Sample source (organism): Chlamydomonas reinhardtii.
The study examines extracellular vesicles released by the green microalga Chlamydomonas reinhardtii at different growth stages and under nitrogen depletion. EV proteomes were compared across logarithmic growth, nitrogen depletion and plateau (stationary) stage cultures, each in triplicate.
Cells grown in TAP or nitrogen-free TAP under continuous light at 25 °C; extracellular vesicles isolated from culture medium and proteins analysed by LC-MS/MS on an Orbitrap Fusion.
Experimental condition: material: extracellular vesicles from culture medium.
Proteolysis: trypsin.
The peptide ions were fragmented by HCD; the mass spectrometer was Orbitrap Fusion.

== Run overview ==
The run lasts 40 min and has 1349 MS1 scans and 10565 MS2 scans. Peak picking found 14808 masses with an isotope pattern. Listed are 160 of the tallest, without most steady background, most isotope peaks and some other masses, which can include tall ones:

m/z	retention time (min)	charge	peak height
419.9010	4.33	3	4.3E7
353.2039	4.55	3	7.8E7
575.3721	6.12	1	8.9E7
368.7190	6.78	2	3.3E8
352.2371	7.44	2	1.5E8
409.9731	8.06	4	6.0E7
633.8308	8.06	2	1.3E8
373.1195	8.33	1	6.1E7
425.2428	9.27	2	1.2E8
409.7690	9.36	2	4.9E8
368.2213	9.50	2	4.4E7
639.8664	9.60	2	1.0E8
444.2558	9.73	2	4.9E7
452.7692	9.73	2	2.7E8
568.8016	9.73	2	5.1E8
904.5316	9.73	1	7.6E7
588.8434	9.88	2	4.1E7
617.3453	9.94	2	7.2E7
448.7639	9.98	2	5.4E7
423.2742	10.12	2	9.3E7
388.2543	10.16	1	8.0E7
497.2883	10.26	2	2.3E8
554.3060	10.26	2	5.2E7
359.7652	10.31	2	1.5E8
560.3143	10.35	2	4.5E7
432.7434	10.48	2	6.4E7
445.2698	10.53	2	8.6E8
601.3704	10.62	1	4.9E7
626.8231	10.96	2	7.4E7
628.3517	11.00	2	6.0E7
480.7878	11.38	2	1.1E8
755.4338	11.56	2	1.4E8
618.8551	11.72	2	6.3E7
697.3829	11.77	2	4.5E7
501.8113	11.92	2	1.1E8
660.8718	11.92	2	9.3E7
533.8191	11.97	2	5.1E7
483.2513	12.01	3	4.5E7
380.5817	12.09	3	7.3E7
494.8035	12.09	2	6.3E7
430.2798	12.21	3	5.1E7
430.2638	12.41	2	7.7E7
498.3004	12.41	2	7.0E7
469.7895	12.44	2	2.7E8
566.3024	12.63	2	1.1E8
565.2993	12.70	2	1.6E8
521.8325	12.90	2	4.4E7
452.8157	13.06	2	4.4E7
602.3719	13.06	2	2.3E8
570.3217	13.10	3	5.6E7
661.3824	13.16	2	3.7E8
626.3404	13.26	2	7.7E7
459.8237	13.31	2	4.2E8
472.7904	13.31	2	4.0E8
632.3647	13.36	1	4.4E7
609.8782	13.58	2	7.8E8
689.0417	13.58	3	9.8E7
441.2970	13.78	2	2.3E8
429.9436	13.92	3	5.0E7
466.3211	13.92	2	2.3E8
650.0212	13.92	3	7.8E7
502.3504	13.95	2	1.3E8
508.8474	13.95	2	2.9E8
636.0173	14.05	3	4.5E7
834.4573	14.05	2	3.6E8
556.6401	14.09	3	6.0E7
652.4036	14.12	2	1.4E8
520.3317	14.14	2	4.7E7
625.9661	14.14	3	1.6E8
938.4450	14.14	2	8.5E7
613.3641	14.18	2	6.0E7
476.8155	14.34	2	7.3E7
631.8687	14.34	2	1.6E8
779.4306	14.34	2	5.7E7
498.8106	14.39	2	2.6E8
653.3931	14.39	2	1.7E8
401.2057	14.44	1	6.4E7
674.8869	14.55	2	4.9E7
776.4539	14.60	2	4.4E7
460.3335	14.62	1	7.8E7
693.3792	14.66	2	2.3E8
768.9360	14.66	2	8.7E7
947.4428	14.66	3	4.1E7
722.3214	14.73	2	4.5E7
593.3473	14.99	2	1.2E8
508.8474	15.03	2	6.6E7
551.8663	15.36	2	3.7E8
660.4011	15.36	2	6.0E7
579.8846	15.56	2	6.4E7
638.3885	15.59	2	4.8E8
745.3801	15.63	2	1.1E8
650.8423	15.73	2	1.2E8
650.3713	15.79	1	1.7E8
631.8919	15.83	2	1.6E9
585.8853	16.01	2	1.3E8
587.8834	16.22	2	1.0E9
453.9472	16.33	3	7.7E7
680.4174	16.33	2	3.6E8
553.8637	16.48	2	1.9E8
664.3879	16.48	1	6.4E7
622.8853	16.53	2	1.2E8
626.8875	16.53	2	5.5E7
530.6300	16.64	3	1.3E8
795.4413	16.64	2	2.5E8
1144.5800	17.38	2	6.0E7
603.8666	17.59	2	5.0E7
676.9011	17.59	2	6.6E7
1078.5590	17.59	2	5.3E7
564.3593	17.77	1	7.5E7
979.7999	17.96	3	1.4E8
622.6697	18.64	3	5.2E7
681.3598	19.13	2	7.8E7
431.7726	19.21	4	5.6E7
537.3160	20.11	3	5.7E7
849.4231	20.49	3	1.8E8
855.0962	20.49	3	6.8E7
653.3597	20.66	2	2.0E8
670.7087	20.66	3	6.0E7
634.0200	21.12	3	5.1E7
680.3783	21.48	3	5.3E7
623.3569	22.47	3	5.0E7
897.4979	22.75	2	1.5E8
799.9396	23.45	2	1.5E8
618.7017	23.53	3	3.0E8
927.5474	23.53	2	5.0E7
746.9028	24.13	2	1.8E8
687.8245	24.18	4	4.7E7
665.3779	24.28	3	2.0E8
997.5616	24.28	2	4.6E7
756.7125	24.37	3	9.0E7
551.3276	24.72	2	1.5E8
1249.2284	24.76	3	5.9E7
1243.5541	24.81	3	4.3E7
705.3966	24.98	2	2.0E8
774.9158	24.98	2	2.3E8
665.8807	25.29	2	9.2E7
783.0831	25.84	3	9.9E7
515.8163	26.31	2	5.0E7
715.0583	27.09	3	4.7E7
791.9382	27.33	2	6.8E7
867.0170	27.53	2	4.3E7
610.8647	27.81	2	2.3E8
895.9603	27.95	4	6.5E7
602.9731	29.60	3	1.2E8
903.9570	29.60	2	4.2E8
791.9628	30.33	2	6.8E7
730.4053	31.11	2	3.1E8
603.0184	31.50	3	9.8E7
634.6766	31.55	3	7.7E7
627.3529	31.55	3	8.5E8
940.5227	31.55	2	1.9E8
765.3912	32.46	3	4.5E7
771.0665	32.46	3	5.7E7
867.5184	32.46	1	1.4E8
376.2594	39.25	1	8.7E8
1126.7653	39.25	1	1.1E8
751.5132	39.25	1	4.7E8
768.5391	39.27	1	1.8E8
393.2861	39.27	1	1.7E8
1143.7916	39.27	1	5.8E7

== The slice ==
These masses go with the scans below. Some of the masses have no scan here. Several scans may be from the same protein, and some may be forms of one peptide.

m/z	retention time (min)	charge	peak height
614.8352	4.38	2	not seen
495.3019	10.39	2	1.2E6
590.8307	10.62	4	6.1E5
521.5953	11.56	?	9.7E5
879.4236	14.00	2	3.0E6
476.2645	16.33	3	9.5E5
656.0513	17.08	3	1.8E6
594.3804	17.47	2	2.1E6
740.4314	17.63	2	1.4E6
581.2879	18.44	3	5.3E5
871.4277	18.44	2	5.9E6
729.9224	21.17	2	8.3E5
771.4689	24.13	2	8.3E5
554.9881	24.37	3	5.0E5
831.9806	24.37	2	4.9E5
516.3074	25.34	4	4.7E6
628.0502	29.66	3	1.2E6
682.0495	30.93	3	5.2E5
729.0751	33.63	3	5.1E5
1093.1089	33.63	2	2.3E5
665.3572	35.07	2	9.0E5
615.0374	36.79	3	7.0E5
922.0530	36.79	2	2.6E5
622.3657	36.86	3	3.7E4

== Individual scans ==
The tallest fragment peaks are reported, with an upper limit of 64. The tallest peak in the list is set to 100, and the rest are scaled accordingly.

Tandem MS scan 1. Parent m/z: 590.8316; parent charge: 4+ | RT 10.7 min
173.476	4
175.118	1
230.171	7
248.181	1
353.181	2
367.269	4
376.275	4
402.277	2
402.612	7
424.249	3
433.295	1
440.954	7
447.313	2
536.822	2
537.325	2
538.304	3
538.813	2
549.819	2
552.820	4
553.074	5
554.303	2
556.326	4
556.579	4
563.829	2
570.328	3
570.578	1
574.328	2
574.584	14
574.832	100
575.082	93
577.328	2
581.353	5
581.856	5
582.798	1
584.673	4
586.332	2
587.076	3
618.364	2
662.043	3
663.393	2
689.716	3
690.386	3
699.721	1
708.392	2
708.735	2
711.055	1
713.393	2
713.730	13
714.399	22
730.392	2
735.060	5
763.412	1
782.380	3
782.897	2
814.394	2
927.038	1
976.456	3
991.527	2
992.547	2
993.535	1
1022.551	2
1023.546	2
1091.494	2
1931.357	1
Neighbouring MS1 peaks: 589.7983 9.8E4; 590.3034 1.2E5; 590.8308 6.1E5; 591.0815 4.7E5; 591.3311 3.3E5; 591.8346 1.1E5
Assigned peaks: {"376.28": "y1 +K[TMT6plex]", "367.27": "y2^2+ +K[TMT6plex]", "402.61": "y4^3+ +K[TMT6plex]D", "440.95": "y5^3+ +D", "584.67": "y10^3+", "927.04": "y11^2+ +T", "618.36": "y11^3+", "992.55": "y12^2+ +M", "662.04": "y12^3+", "814.39": "b11^2+", "976.46": "b8-CH4SO", "1091.49": "b9-CH4SO", "574.83": "parent-CH4SO^4+", "586.33": "parent-H2O^4+", "230.17": "cleaved tag", "575.08": "parent-CH4SO^4+ M+1"}
Sequence: [TMT6plex]-M[Oxidation]MTSGATDDK[TMT6plex]DK[TMT6plex]K[TMT6plex]
Probability correct: 0.70
Competing matches: [TMT6plex]-MM[Oxidation]TSGATDDK[TMT6plex]DK[TMT6plex]K[TMT6plex], 0.20

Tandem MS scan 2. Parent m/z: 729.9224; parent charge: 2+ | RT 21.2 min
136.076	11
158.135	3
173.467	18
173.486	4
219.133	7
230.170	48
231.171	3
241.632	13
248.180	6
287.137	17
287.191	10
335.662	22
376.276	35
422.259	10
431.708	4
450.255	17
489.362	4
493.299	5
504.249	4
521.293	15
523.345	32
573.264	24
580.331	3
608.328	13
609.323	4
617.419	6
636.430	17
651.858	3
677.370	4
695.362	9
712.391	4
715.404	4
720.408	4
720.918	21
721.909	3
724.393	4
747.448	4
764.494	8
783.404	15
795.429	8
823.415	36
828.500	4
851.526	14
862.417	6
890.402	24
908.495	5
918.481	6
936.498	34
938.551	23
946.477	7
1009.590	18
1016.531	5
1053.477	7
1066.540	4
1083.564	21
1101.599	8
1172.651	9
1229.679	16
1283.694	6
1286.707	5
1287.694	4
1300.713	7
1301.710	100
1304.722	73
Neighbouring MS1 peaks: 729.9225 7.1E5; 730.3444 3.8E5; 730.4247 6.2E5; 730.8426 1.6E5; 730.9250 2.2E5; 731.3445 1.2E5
Assigned peaks: {"376.28": "y1 +K[TMT6plex]", "523.35": "y2 +F", "636.43": "y3 +I", "764.49": "y4 +Q", "851.53": "y5 +S", "938.55": "y6 +S", "1009.59": "y7 +A", "1172.65": "y8 +Y", "287.19": "b1 +[TMT6plex]-G", "450.26": "b2 +Y", "521.29": "b3 +A", "608.33": "b4 +S", "695.36": "b5 +S", "823.42": "b6 +Q", "936.50": "b7 +I", "1083.56": "b8 +F", "918.48": "b7-H2O", "1066.54": "b8-NH3", "422.26": "a2", "493.30": "a3", "580.33": "a4", "720.92": "parent-H2O^2+", "136.08": "Y immonium", "230.17": "cleaved tag", "231.17": "cleaved tag M+1"}
Sequence: [TMT6plex]-GYASSQIFK[TMT6plex]
Probability correct: 0.99

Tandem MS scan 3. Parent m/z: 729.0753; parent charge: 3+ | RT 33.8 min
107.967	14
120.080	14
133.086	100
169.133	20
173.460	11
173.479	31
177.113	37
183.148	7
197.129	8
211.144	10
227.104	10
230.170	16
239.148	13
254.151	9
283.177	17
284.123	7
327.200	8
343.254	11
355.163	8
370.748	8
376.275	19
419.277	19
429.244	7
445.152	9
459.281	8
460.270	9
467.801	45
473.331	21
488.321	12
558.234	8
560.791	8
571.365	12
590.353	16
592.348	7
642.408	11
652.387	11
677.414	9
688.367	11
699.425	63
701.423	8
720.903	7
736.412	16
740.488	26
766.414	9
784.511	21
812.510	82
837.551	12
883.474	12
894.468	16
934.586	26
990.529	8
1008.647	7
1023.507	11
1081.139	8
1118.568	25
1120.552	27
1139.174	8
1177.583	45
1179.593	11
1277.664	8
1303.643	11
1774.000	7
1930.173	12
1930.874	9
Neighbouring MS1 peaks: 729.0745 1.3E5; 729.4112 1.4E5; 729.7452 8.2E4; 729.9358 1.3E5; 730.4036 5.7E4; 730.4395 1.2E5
Assigned peaks: {"488.32": "y4", "766.41": "y6 +YD", "894.47": "y7 +Q", "1023.51": "y8 +E", "1120.55": "y9 +P", "560.79": "y9^2+", "1177.58": "y10 +G", "343.25": "b1 +[TMT6plex]-L", "571.37": "b3 +LD", "642.41": "b4 +A", "699.43": "b5 +G", "812.51": "b6 +L", "1008.65": "b8 +PV", "784.51": "a6", "254.15": "internal-PVG", "284.12": "internal-GPE", "355.16": "internal-PEQ", "230.17": "cleaved tag"}
Sequence: [TMT6plex]-LLDAGLPVGPEQYDTLVR
Probability correct: 0.99

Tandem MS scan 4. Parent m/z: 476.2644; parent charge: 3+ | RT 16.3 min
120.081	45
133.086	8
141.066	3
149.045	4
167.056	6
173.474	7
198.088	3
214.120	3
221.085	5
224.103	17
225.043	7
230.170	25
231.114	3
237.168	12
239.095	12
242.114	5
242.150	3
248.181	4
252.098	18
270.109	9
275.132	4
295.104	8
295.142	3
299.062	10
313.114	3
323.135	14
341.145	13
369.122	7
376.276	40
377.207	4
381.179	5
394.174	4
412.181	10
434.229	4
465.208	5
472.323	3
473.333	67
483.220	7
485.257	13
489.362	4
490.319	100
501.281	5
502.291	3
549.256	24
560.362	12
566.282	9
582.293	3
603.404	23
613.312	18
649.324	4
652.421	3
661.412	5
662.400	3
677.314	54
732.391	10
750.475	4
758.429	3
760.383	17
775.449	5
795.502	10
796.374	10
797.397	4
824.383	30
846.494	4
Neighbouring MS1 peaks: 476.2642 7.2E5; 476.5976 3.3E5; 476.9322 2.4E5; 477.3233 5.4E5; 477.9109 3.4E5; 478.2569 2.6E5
Assigned peaks: {"376.28": "y1 +K[TMT6plex]", "490.32": "y2 +N", "603.40": "y3 +I", "750.48": "y4 +F", "377.21": "b1 +[TMT6plex]-M[Oxidation]", "434.23": "b2 +G", "549.26": "b3 +D", "677.31": "b4 +Q", "824.38": "b5 +F", "485.26": "b3-CH4SO", "613.31": "b4-CH4SO", "760.38": "b5-CH4SO", "649.32": "a4", "120.08": "F immonium", "230.17": "cleaved tag"}
Sequence: [TMT6plex]-M[Oxidation]GDQFINK[TMT6plex]
Probability correct: 0.99

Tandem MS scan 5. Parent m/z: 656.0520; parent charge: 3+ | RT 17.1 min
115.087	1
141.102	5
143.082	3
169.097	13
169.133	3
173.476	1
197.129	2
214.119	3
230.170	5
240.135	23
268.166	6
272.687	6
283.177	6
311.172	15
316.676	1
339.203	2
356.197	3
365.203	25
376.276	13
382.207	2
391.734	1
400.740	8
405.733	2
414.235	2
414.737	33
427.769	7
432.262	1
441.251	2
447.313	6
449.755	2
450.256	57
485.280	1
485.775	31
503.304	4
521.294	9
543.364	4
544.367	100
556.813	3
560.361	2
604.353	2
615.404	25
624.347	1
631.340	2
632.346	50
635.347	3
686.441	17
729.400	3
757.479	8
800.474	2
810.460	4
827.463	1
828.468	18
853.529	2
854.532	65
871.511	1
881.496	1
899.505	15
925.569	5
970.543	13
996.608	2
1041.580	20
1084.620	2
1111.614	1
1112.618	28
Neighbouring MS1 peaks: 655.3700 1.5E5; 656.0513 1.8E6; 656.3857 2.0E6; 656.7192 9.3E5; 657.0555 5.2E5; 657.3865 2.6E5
Assigned peaks: {"376.28": "y1 +K[TMT6plex]", "447.31": "y2 +A", "544.37": "y3 +P", "272.69": "y3^2+", "615.40": "y4 +A", "686.44": "y5 +A", "757.48": "y6 +A", "854.53": "y7 +P", "427.77": "y7^2+", "925.57": "y8 +A", "996.61": "y9 +A", "432.26": "b2 +[TMT6plex]-TT", "503.30": "b3 +A", "632.35": "b4 +E", "729.40": "b5 +P", "828.47": "b6 +V", "899.51": "b7 +A", "970.54": "b8 +A", "1041.58": "b9 +A", "1112.62": "b10 +A", "810.46": "b6-H2O", "881.50": "b7-H2O", "604.35": "a4", "800.47": "a6", "871.51": "a7", "1084.62": "a10", "115.09": "internal-AA-CO", "141.10": "internal-AP-CO", "143.08": "internal-AA", "169.10": "internal-AP", "169.13": "internal-PV-CO", "197.13": "internal-PV", "214.12": "internal-AAA", "240.14": "internal-AAP", "268.17": "internal-PVA", "311.17": "internal-AAAP", "339.20": "internal-PVAA", "230.17": "cleaved tag"}
Sequence: [TMT6plex]-TTAEPVAAAAPAAAPAK[TMT6plex]
Probability correct: 0.99

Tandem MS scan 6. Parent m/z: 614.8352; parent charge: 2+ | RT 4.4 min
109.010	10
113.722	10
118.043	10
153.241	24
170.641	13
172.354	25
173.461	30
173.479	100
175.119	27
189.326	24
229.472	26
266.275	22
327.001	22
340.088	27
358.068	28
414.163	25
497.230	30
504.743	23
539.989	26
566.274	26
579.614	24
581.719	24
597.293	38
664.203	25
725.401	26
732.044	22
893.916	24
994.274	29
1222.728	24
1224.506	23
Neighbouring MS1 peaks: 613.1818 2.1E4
Assigned peaks: no assignments
Sequence: unknown

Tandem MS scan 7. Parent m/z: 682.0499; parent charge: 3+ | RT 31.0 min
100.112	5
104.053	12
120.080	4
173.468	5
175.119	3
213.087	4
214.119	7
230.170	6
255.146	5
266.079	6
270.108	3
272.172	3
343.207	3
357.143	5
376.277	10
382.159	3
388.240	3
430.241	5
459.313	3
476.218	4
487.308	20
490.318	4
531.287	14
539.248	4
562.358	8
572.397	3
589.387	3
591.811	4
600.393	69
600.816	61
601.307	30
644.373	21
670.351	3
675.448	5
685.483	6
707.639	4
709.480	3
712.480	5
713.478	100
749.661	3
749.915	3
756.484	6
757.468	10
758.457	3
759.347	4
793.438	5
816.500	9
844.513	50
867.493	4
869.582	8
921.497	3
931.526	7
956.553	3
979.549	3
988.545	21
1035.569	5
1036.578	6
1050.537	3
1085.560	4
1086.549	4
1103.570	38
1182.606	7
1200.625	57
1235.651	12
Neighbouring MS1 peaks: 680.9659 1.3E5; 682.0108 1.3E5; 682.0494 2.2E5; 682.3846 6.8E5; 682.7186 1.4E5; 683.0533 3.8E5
Assigned peaks: {"175.12": "y1 +R", "272.17": "y2 +P", "343.21": "y3 +A", "430.24": "y4 +S", "531.29": "y5 +T", "644.37": "y6 +I", "931.53": "y9 +SSI", "988.55": "y10 +G", "1103.57": "y11 +N[Deamidated]", "1200.63": "y12 +P", "600.82": "y12^2+", "388.24": "b2 +[TMT6plex]-GT", "487.31": "b3 +V", "600.39": "b4 +L", "713.48": "b5 +L", "844.51": "b6 +M", "255.15": "y2-NH3", "1085.56": "y11-H2O", "1086.55": "y11-NH3", "1182.61": "y12-H2O", "591.81": "y12-H2O^2+", "459.31": "a3", "572.40": "a4", "685.48": "a5", "213.09": "internal-PN[Deamidated]", "270.11": "internal-PN[Deamidated]G", "357.14": "internal-PN[Deamidated]GS", "104.05": "M immonium", "230.17": "cleaved tag"}
Sequence: [TMT6plex]-GTVLLMPN[Deamidated]GSSIITSAPR
Probability correct: 0.90

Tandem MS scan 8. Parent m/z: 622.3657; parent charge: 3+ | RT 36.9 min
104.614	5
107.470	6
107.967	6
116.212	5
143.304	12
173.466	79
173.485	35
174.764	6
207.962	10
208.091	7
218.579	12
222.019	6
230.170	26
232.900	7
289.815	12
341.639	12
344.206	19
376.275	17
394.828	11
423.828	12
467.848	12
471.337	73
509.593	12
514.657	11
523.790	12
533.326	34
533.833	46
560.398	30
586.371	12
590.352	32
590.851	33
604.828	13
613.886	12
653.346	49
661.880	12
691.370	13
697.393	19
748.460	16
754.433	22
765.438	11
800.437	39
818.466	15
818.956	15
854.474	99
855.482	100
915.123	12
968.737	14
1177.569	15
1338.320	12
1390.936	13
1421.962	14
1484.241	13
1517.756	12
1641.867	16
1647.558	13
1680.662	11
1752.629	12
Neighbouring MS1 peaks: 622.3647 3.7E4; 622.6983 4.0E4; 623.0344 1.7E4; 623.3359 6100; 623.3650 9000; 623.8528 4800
Assigned peaks: no assignments
Sequence: no reliable match

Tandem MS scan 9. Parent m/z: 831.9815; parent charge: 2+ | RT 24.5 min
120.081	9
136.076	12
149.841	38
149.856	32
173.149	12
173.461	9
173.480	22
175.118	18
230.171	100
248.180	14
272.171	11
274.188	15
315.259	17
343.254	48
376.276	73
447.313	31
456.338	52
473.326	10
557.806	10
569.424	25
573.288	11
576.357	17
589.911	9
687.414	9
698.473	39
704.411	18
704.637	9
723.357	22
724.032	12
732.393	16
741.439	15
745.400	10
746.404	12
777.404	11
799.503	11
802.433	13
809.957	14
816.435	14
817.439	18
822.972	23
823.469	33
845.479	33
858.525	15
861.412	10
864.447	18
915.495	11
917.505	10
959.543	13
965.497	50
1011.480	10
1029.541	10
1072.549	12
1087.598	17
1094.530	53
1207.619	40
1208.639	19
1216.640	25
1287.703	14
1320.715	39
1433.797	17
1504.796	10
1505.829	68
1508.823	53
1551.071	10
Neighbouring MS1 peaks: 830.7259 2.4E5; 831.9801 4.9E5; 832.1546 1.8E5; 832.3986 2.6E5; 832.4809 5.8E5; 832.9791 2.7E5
Assigned peaks: {"376.28": "y1 +K[TMT6plex]", "447.31": "y2 +A", "576.36": "y3 +E", "704.41": "y4 +Q", "864.45": "y5 +C[Carbamidomethyl]", "965.50": "y6 +T", "1094.53": "y7 +E", "1207.62": "y8 +L", "1320.72": "y9 +L", "343.25": "b1 +[TMT6plex]-L", "456.34": "b2 +L", "569.42": "b3 +L", "698.47": "b4 +E", "799.50": "b5 +T", "959.54": "b6 +C[Carbamidomethyl]", "1087.60": "b7 +Q", "1216.64": "b8 +E", "1287.70": "b9 +A", "315.26": "a1", "822.97": "parent-H2O^2+", "823.47": "parent-NH3^2+", "230.17": "cleaved tag"}
Sequence: [TMT6plex]-LLLETC[Carbamidomethyl]QEAK[TMT6plex]
Probability correct: 0.99

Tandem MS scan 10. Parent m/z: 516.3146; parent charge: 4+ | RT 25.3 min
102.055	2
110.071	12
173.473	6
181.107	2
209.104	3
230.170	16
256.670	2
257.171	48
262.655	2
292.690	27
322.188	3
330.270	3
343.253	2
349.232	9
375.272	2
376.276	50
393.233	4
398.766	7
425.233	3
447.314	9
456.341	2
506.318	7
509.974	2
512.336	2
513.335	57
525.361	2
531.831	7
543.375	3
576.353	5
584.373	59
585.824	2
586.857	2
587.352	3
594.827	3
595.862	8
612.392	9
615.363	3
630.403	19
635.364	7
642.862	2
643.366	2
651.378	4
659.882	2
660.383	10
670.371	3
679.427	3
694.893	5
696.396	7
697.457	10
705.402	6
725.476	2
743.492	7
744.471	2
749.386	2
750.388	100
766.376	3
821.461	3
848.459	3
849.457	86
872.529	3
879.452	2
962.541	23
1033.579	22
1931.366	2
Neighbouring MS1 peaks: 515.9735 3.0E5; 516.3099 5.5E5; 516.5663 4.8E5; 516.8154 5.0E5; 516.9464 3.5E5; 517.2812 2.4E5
Assigned peaks: {"376.28": "y1 +K[TMT6plex]", "447.31": "y2 +A", "576.35": "y3 +E", "705.40": "y4 +E", "531.83": "y5^2+ +K[TMT6plex]", "595.86": "y6^2+ +Q", "660.38": "y7^2+ +E", "343.25": "b1 +[TMT6plex]-I", "456.34": "b2 +I", "543.38": "b3 +S", "630.40": "b4 +S", "743.49": "b5 +I", "872.53": "b6 +E", "679.43": "b8^2+ +QK[TMT6plex]", "586.86": "y6-H2O^2+", "587.35": "y6-NH3^2+", "651.38": "y7-H2O^2+", "525.36": "b3-H2O", "612.39": "b4-H2O", "725.48": "b5-H2O", "615.36": "internal-EQK[TMT6plex]", "102.06": "E immonium", "230.17": "cleaved tag"}
Sequence: [TMT6plex]-IISSIEQK[TMT6plex]EEAK[TMT6plex]
Probability correct: 0.99

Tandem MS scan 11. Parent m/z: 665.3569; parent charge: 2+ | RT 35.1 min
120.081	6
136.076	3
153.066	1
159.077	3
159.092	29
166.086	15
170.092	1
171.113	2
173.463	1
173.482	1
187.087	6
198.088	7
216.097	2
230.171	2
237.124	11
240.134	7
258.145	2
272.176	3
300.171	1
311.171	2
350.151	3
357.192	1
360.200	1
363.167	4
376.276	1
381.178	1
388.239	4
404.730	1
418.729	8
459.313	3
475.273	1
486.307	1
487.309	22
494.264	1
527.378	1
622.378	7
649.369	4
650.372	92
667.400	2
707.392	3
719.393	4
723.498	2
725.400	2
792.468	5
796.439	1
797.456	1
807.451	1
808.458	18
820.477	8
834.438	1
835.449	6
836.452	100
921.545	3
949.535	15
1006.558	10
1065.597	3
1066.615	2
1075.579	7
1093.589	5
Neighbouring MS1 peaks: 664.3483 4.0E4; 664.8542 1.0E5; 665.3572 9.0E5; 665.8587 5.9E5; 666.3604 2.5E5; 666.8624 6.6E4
Assigned peaks: {"166.09": "y1 +F", "237.12": "y2 +A", "381.18": "y4 +GS", "494.26": "y5 +I", "388.24": "b2 +[TMT6plex]-GT", "487.31": "b3 +V", "650.37": "b4 +Y", "836.45": "b5 +W", "949.54": "b6 +I", "1006.56": "b7 +G", "1093.59": "b8 +S", "363.17": "y4-H2O", "1075.58": "b8-H2O", "459.31": "a3", "622.38": "a4", "808.46": "a5", "921.55": "a6", "1065.60": "a8", "159.08": "internal-SA", "171.11": "internal-IG", "198.09": "internal-GSA-H2O", "216.10": "internal-GSA", "240.13": "internal-IGS-H2O", "258.15": "internal-IGS", "272.18": "internal-WI-CO", "300.17": "internal-WI", "350.15": "internal-YW", "357.19": "internal-WIG", "120.08": "F immonium", "136.08": "Y immonium", "159.09": "W immonium", "230.17": "cleaved tag"}
Sequence: [TMT6plex]-GTVYWIGSAF
Probability correct: 0.99

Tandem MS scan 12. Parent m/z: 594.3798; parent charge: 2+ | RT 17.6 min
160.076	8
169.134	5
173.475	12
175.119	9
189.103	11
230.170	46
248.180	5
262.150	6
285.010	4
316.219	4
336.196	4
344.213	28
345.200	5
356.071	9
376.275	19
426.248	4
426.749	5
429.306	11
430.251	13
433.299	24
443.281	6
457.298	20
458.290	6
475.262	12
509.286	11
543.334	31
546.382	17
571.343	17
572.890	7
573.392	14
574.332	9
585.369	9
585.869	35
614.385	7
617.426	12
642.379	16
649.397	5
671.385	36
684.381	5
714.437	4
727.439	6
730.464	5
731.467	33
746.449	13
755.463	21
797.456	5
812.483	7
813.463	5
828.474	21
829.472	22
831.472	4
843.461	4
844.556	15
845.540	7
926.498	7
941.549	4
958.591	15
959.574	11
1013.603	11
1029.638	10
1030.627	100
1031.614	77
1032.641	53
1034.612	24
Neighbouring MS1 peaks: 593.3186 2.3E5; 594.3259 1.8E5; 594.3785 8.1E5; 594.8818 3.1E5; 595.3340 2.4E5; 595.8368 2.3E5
Assigned peaks: {"376.28": "y1 +K[TMT6plex]", "433.30": "y2 +G", "546.38": "y3 +L", "617.43": "y4 +A", "731.47": "y5 +N", "844.56": "y6 +I", "344.21": "b1 +[TMT6plex]-N", "457.30": "b2 +I", "571.34": "b3 +N", "642.38": "b4 +A", "755.46": "b5 +L", "812.48": "b6 +G", "714.44": "y5-NH3", "316.22": "a1", "429.31": "a2", "614.39": "a4", "585.37": "parent-H2O^2+", "585.87": "parent-NH3^2+", "230.17": "cleaved tag"}
Sequence: [TMT6plex]-NINALGK[TMT6plex]
Probability correct: 0.90

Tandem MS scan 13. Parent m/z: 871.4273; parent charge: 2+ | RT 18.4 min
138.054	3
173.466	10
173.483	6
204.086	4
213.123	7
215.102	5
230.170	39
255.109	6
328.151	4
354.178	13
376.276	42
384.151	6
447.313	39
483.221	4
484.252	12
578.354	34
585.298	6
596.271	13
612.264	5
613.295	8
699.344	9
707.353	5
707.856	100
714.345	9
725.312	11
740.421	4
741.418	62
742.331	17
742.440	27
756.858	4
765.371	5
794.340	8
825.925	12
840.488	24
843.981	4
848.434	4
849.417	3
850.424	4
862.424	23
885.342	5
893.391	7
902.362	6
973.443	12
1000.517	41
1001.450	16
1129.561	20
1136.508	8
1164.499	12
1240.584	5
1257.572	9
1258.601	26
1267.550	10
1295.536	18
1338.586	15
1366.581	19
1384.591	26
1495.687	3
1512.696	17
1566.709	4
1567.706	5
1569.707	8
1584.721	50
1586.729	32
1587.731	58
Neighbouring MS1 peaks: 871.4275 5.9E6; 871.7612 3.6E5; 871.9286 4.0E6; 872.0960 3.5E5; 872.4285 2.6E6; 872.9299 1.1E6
Assigned peaks: {"376.28": "y1 +K[TMT6plex]", "447.31": "y2 +A", "578.35": "y3 +M", "741.42": "y4 +Y", "840.49": "y5 +V", "1000.52": "y6 +C[Carbamidomethyl]", "1129.56": "y7 +E", "1258.60": "y8 +E", "707.86": "y9^2+ +R", "765.37": "y10^2+ +D", "213.12": "b2 +[Acetyl]-AV", "328.15": "b3 +D", "484.25": "b4 +R", "613.30": "b5 +E", "742.33": "b6 +E", "902.36": "b7 +C[Carbamidomethyl]", "1164.50": "b9 +VY", "1295.54": "b10 +M", "1366.58": "b11 +A", "1240.58": "y8-H2O", "699.34": "y9-NH3^2+", "1512.70": "y10-NH3", "756.86": "y10-NH3^2+", "596.27": "b5-NH3", "725.31": "b6-NH3", "885.34": "b7-NH3", "585.30": "a5", "714.35": "a6", "1136.51": "a9", "1267.55": "a10", "1338.59": "a11", "862.42": "parent-H2O^2+", "215.10": "internal-VD", "230.17": "cleaved tag"}
Sequence: [Acetyl]-AVDREEC[Carbamidomethyl]VYMAK[TMT6plex]
Probability correct: 0.99

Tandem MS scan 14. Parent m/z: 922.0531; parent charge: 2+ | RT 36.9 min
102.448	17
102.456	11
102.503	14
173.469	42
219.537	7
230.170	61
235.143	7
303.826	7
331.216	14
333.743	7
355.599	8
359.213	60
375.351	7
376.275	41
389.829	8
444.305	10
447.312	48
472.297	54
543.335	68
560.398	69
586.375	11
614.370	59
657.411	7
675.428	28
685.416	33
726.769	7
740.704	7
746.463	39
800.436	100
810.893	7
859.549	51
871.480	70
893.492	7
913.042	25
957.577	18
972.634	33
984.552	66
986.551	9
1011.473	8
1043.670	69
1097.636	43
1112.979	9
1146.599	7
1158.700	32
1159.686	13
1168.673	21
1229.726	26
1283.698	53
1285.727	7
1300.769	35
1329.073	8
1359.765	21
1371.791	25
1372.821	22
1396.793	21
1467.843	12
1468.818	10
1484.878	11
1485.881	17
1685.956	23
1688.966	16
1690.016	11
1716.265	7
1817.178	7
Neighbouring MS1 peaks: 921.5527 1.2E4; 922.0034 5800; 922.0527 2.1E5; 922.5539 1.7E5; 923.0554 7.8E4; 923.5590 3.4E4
Assigned peaks: {"376.28": "y1 +K[TMT6plex]", "447.31": "y2 +A", "560.40": "y3 +I", "675.43": "y4 +D", "746.46": "y5 +A", "859.55": "y6 +L", "972.63": "y7 +L", "1043.67": "y8 +A", "1158.70": "y9 +D", "1229.73": "y10 +A", "1300.77": "y11 +A", "1371.79": "y12 +A", "1484.88": "y13 +L", "359.21": "b1 +[TMT6plex]-E", "472.30": "b2 +L", "543.34": "b3 +A", "614.37": "b4 +A", "685.42": "b5 +A", "800.44": "b6 +D", "871.48": "b7 +A", "984.55": "b8 +L", "1097.64": "b9 +L", "1168.67": "b10 +A", "1283.70": "b11 +D", "1396.79": "b12 +I", "1467.84": "b13 +A", "657.41": "y4-H2O", "331.22": "a1", "444.31": "a2", "586.38": "a4", "913.04": "parent-H2O^2+", "230.17": "cleaved tag", "1485.88": "y13 M+1"}
Sequence: [TMT6plex]-ELAAADALLADIAK[TMT6plex]
Probability correct: 0.99

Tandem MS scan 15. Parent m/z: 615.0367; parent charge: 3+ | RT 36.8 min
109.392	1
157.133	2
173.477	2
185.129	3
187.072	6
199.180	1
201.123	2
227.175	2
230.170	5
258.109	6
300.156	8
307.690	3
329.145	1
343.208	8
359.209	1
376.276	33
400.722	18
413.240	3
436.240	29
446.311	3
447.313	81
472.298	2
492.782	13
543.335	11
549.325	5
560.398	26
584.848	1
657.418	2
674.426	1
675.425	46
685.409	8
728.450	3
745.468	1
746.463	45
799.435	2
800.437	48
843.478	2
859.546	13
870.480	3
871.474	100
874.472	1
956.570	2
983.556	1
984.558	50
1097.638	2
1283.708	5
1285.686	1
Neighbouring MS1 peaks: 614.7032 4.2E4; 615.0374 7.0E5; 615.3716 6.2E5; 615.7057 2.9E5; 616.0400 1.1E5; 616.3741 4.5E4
Same neutral mass as scan 14, in a different charge state and at about the same time. Shared peaks include scan 14's b9, b11, y1, y2, y3, y4, y5 and y6.
Assigned peaks: {"376.28": "y1 +K[TMT6plex]", "447.31": "y2 +A", "560.40": "y3 +I", "675.43": "y4 +D", "746.46": "y5 +A", "859.55": "y6 +L", "359.21": "b1 +[TMT6plex]-E", "472.30": "b2 +L", "543.34": "b3 +A", "685.41": "b5 +AA", "800.44": "b6 +D", "871.47": "b7 +A", "984.56": "b8 +L", "1097.64": "b9 +L", "1283.71": "b11 +AD", "657.42": "y4-H2O", "728.45": "y5-H2O", "843.48": "a7", "956.57": "a8", "157.13": "internal-LA-CO", "185.13": "internal-LA", "187.07": "internal-AD", "199.18": "internal-LL-CO", "227.18": "internal-LL", "258.11": "internal-AAD", "300.16": "internal-DAL", "329.15": "internal-AAAD", "413.24": "internal-DALL", "230.17": "cleaved tag"}
Sequence: [TMT6plex]-ELAAADALLADIAK[TMT6plex]
Probability correct: 0.99

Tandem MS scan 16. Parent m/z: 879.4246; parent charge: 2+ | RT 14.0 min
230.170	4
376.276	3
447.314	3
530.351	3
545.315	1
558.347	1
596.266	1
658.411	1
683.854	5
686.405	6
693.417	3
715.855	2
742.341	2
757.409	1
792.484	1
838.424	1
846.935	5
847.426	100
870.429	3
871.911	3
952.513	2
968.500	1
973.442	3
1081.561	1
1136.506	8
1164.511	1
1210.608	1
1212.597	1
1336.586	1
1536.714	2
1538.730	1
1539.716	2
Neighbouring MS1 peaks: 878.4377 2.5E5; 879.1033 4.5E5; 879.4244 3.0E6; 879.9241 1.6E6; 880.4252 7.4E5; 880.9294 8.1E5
Against scan 13, this peptide measures about 15.99 Da heavier. Shared peaks include scan 13's b6, b9, y1 and y2. Moved by the same mass, divided by the ion's charge: that scan's y4 to 757.41, y9^2+ to 715.86.
Assigned peaks: {"376.28": "y1 +K[TMT6plex]", "447.31": "y2 +A", "757.41": "y4 +YM[Oxidation]", "715.86": "y9^2+", "742.34": "b6", "1164.51": "b9 +C[Carbamidomethyl]VY", "530.35": "y3-CH4SO", "693.42": "y4-CH4SO", "792.48": "y5-CH4SO", "952.51": "y6-CH4SO", "1081.56": "y7-CH4SO", "1210.61": "y8-CH4SO", "683.85": "y9-CH4SO^2+", "596.27": "b5-NH3", "1136.51": "a9", "847.43": "parent-CH4SO^2+", "870.43": "parent-H2O^2+", "230.17": "cleaved tag"}
Sequence: [Acetyl]-AVDREEC[Carbamidomethyl]VYM[Oxidation]AK[TMT6plex]
Probability correct: 0.90

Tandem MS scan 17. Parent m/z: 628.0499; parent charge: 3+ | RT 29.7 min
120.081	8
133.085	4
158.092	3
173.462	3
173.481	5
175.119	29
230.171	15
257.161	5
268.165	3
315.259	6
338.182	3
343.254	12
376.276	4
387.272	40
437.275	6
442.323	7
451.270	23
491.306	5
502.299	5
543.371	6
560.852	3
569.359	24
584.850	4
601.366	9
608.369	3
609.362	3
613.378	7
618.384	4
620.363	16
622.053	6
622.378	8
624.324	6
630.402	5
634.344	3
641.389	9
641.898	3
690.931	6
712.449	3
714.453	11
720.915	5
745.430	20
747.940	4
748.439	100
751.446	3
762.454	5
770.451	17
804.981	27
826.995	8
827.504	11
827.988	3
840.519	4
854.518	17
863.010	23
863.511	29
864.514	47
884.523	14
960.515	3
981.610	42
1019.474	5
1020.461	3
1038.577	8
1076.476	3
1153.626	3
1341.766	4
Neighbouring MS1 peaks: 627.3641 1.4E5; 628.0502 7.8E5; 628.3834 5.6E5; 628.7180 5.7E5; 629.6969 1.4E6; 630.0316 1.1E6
Assigned peaks: {"175.12": "y1 +R", "387.27": "y3 +IV", "502.30": "y4 +D", "601.37": "y5 +V", "714.45": "y6 +L", "981.61": "y9 +PGL", "491.31": "y9^2+", "569.36": "y10^2+ +R", "720.92": "y13^2+ +TSD", "770.45": "y14^2+ +V", "343.25": "b1 +[TMT6plex]-I", "442.32": "b2 +V", "543.37": "b3 +T", "630.40": "b4 +S", "745.43": "b5 +D", "451.27": "b6^2+ +R", "584.85": "b9^2+ +PGL", "641.39": "b10^2+ +L", "690.93": "b11^2+ +V", "748.44": "b12^2+ +D", "804.98": "b13^2+ +I", "854.52": "b14^2+ +V", "158.09": "y1-NH3", "257.16": "y2-NH3", "560.85": "y10-NH3^2+", "1038.58": "b8-NH3", "315.26": "a1", "622.38": "parent-NH3^3+", "268.17": "internal-PGL", "230.17": "cleaved tag"}
Sequence: [TMT6plex]-IVTSDRPGLLVDIVR
Probability correct: 0.99

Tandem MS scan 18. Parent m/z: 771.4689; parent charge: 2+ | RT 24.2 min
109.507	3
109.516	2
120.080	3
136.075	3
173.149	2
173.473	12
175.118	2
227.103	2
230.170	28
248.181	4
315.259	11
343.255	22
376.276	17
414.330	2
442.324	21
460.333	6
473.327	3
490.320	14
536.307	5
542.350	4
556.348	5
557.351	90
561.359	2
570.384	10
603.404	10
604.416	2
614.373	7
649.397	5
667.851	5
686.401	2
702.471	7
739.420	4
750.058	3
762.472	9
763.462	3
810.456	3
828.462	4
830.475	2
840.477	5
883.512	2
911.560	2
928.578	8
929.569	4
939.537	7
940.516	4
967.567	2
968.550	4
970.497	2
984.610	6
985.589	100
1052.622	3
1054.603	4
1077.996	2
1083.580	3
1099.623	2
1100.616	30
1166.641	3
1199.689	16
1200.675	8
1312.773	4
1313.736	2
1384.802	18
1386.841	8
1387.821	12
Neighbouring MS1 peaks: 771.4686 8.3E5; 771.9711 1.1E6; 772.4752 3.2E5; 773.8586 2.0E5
Assigned peaks: {"376.28": "y1 +K[TMT6plex]", "490.32": "y2 +N", "603.40": "y3 +L", "702.47": "y4 +V", "985.59": "y7 +GPE", "1100.62": "y8 +N[Deamidated]", "1199.69": "y9 +V", "343.26": "b1 +[TMT6plex]-I", "442.32": "b2 +V", "557.35": "b3 +N[Deamidated]", "614.37": "b4 +G", "939.54": "b7 +PEV", "1052.62": "b8 +L", "315.26": "a1", "414.33": "a2", "762.47": "parent-H2O^2+", "227.10": "internal-PE", "230.17": "cleaved tag"}
Sequence: [TMT6plex]-IVN[Deamidated]GPEVLNK[TMT6plex]
Probability correct: 0.99

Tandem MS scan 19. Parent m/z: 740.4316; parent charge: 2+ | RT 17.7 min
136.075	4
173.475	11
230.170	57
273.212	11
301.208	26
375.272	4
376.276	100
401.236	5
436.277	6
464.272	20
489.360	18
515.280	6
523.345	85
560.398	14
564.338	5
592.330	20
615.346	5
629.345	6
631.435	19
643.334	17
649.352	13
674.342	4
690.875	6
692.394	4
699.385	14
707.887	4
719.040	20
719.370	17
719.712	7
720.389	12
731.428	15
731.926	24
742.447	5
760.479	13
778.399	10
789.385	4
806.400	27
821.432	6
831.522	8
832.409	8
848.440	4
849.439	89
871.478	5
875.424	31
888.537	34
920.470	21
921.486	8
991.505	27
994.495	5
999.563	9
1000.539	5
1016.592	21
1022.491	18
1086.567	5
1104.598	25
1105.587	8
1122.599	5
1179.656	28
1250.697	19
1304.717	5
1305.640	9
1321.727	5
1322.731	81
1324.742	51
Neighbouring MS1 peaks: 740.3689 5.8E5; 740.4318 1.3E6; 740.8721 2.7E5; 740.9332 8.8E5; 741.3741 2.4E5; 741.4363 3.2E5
Assigned peaks: {"376.28": "y1 +K[TMT6plex]", "489.36": "y2 +L", "560.40": "y3 +A", "631.44": "y4 +A", "760.48": "y5 +E", "831.52": "y6 +A", "888.54": "y7 +G", "1016.59": "y8 +Q", "1179.66": "y9 +Y", "301.21": "b1 +[TMT6plex]-A", "464.27": "b2 +Y", "592.33": "b3 +Q", "649.35": "b4 +G", "720.39": "b5 +A", "849.44": "b6 +E", "920.47": "b7 +A", "991.51": "b8 +A", "1104.60": "b9 +L", "999.56": "y8-NH3", "832.41": "b6-NH3", "273.21": "a1", "436.28": "a2", "564.34": "a3", "692.39": "a5", "821.43": "a6", "731.43": "parent-H2O^2+", "731.93": "parent-NH3^2+", "136.08": "Y immonium", "230.17": "cleaved tag"}
Sequence: [TMT6plex]-AYQGAEAALK[TMT6plex]
Probability correct: 0.99

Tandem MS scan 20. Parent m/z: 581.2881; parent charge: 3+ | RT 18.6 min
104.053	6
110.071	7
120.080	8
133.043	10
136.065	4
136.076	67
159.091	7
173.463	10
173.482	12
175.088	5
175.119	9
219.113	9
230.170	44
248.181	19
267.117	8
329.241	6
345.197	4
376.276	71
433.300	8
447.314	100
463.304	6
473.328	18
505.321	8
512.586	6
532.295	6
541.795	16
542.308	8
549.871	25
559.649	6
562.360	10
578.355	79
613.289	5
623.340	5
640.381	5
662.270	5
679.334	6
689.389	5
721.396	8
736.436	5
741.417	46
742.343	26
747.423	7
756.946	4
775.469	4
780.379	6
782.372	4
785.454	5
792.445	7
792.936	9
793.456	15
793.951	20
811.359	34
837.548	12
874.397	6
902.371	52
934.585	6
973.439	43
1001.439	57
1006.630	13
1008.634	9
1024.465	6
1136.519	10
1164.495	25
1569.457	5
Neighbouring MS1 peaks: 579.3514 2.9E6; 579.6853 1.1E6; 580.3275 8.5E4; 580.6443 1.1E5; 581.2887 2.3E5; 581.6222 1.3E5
Same neutral mass as scan 13, at another charge and at about the same time. Shared peaks include scan 13's b5, b6, b7, b9, y1, y2, y3 and y4.
Assigned peaks: {"376.28": "y1 +K[TMT6plex]", "447.31": "y2 +A", "578.36": "y3 +M", "741.42": "y4 +Y", "613.29": "b5", "742.34": "b6 +E", "902.37": "b7 +C[Carbamidomethyl]", "1001.44": "b8 +V", "1164.50": "b9 +Y", "973.44": "a8", "104.05": "M immonium", "133.04": "C(cam) immonium", "136.08": "Y immonium", "230.17": "cleaved tag"}
Sequence: [Acetyl]-AVDREEC[Carbamidomethyl]VYMAK[TMT6plex]
Probability correct: 0.99

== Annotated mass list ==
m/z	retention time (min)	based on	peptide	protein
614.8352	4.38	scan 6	unknown	-
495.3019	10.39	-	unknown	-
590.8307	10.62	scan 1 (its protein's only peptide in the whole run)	[TMT6plex]-M[Oxidation]MTSGATDDK[TMT6plex]DK[TMT6plex]K[TMT6plex] (site uncertain)	Calmodulin (P04352) (rests on one peptide)
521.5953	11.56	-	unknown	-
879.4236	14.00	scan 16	[Acetyl]-AVDREEC[Carbamidomethyl]VYM[Oxidation]AK[TMT6plex]	14-3-3-like protein (P52908)
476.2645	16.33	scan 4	[TMT6plex]-M[Oxidation]GDQFINK[TMT6plex]	Peptidase M24 domain-containing protein (A8JAW4)
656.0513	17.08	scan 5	[TMT6plex]-TTAEPVAAAAPAAAPAK[TMT6plex]	Rubisco LSMT substrate-binding domain-containing protein (A0A2K3DDP1)
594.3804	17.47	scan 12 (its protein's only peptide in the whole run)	[TMT6plex]-NINALGK[TMT6plex]	dihydrolipoyllysine-residue succinyltransferase (A8ITS8) (rests on one peptide)
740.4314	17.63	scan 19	[TMT6plex]-AYQGAEAALK[TMT6plex]	Uncharacterized protein (A0A2K3D3G3)
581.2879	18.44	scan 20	[Acetyl]-AVDREEC[Carbamidomethyl]VYMAK[TMT6plex]	14-3-3-like protein (P52908)
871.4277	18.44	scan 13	[Acetyl]-AVDREEC[Carbamidomethyl]VYMAK[TMT6plex]	14-3-3-like protein (P52908)
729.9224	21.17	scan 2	[TMT6plex]-GYASSQIFK[TMT6plex]	Vesicle-fusing ATPase (A8I175)
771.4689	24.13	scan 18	[TMT6plex]-IVN[Deamidated]GPEVLNK[TMT6plex]	Vesicle-fusing ATPase (A8I175)
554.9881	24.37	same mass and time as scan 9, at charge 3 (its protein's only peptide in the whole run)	[TMT6plex]-LLLETC[Carbamidomethyl]QEAK[TMT6plex]	Uncharacterized protein (A0A2K3CVD1) (rests on one peptide)
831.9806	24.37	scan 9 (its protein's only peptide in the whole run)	[TMT6plex]-LLLETC[Carbamidomethyl]QEAK[TMT6plex]	Uncharacterized protein (A0A2K3CVD1) (rests on one peptide)
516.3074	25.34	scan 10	[TMT6plex]-IISSIEQK[TMT6plex]EEAK[TMT6plex]	14-3-3-like protein (P52908)
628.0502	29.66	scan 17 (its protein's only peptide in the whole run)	[TMT6plex]-IVTSDRPGLLVDIVR	Uncharacterized protein (A8JCS8) (rests on one peptide)
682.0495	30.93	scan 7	[TMT6plex]-GTVLLMPN[Deamidated]GSSIITSAPR	Peptidase M24 domain-containing protein (A8JAW4)
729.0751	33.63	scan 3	[TMT6plex]-LLDAGLPVGPEQYDTLVR	Uncharacterized protein (A0A2K3D3G3)
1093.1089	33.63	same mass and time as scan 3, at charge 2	[TMT6plex]-LLDAGLPVGPEQYDTLVR	Uncharacterized protein (A0A2K3D3G3)
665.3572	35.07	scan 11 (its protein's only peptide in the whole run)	[TMT6plex]-GTVYWIGSAF	Hydroxyproline-rich cell wall protein (A0A2K3CSD6) (rests on one peptide)
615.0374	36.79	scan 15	[TMT6plex]-ELAAADALLADIAK[TMT6plex]	Rubisco LSMT substrate-binding domain-containing protein (A0A2K3DDP1)
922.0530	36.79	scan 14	[TMT6plex]-ELAAADALLADIAK[TMT6plex]	Rubisco LSMT substrate-binding domain-containing protein (A0A2K3DDP1)
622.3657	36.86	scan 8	unknown	-

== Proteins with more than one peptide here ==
- Scans 2 and 18: 2 peptides of Vesicle-fusing ATPase (CHLRE_10g461250v5, A8I175). These scans cover residues 183-191 and 266-275 of its 719 residues.
- Scans 3 and 19: 2 peptides of Uncharacterized protein (CHLRE_12g497350v5, A0A2K3D3G3). These scans cover residues 302-319 and 1500-1509 of its 1801 residues.
- Scans 4 and 7: 2 peptides of Peptidase M24 domain-containing protein (CHLRE_13g604650v5, A8JAW4). These scans cover residues 53-60 and 327-344 of its 387 residues.
- Scans 5, 14 and 15: 2 peptides of Rubisco LSMT substrate-binding domain-containing protein (CHLRE_09g388500v5, A0A2K3DDP1). These scans cover residues 366-382 and 713-726 of its 834 residues.
- Scans 10, 13, 16 and 20: 2 peptides of 14-3-3-like protein (P52908). These scans cover residues 2-13 and 65-76 of its 259 residues.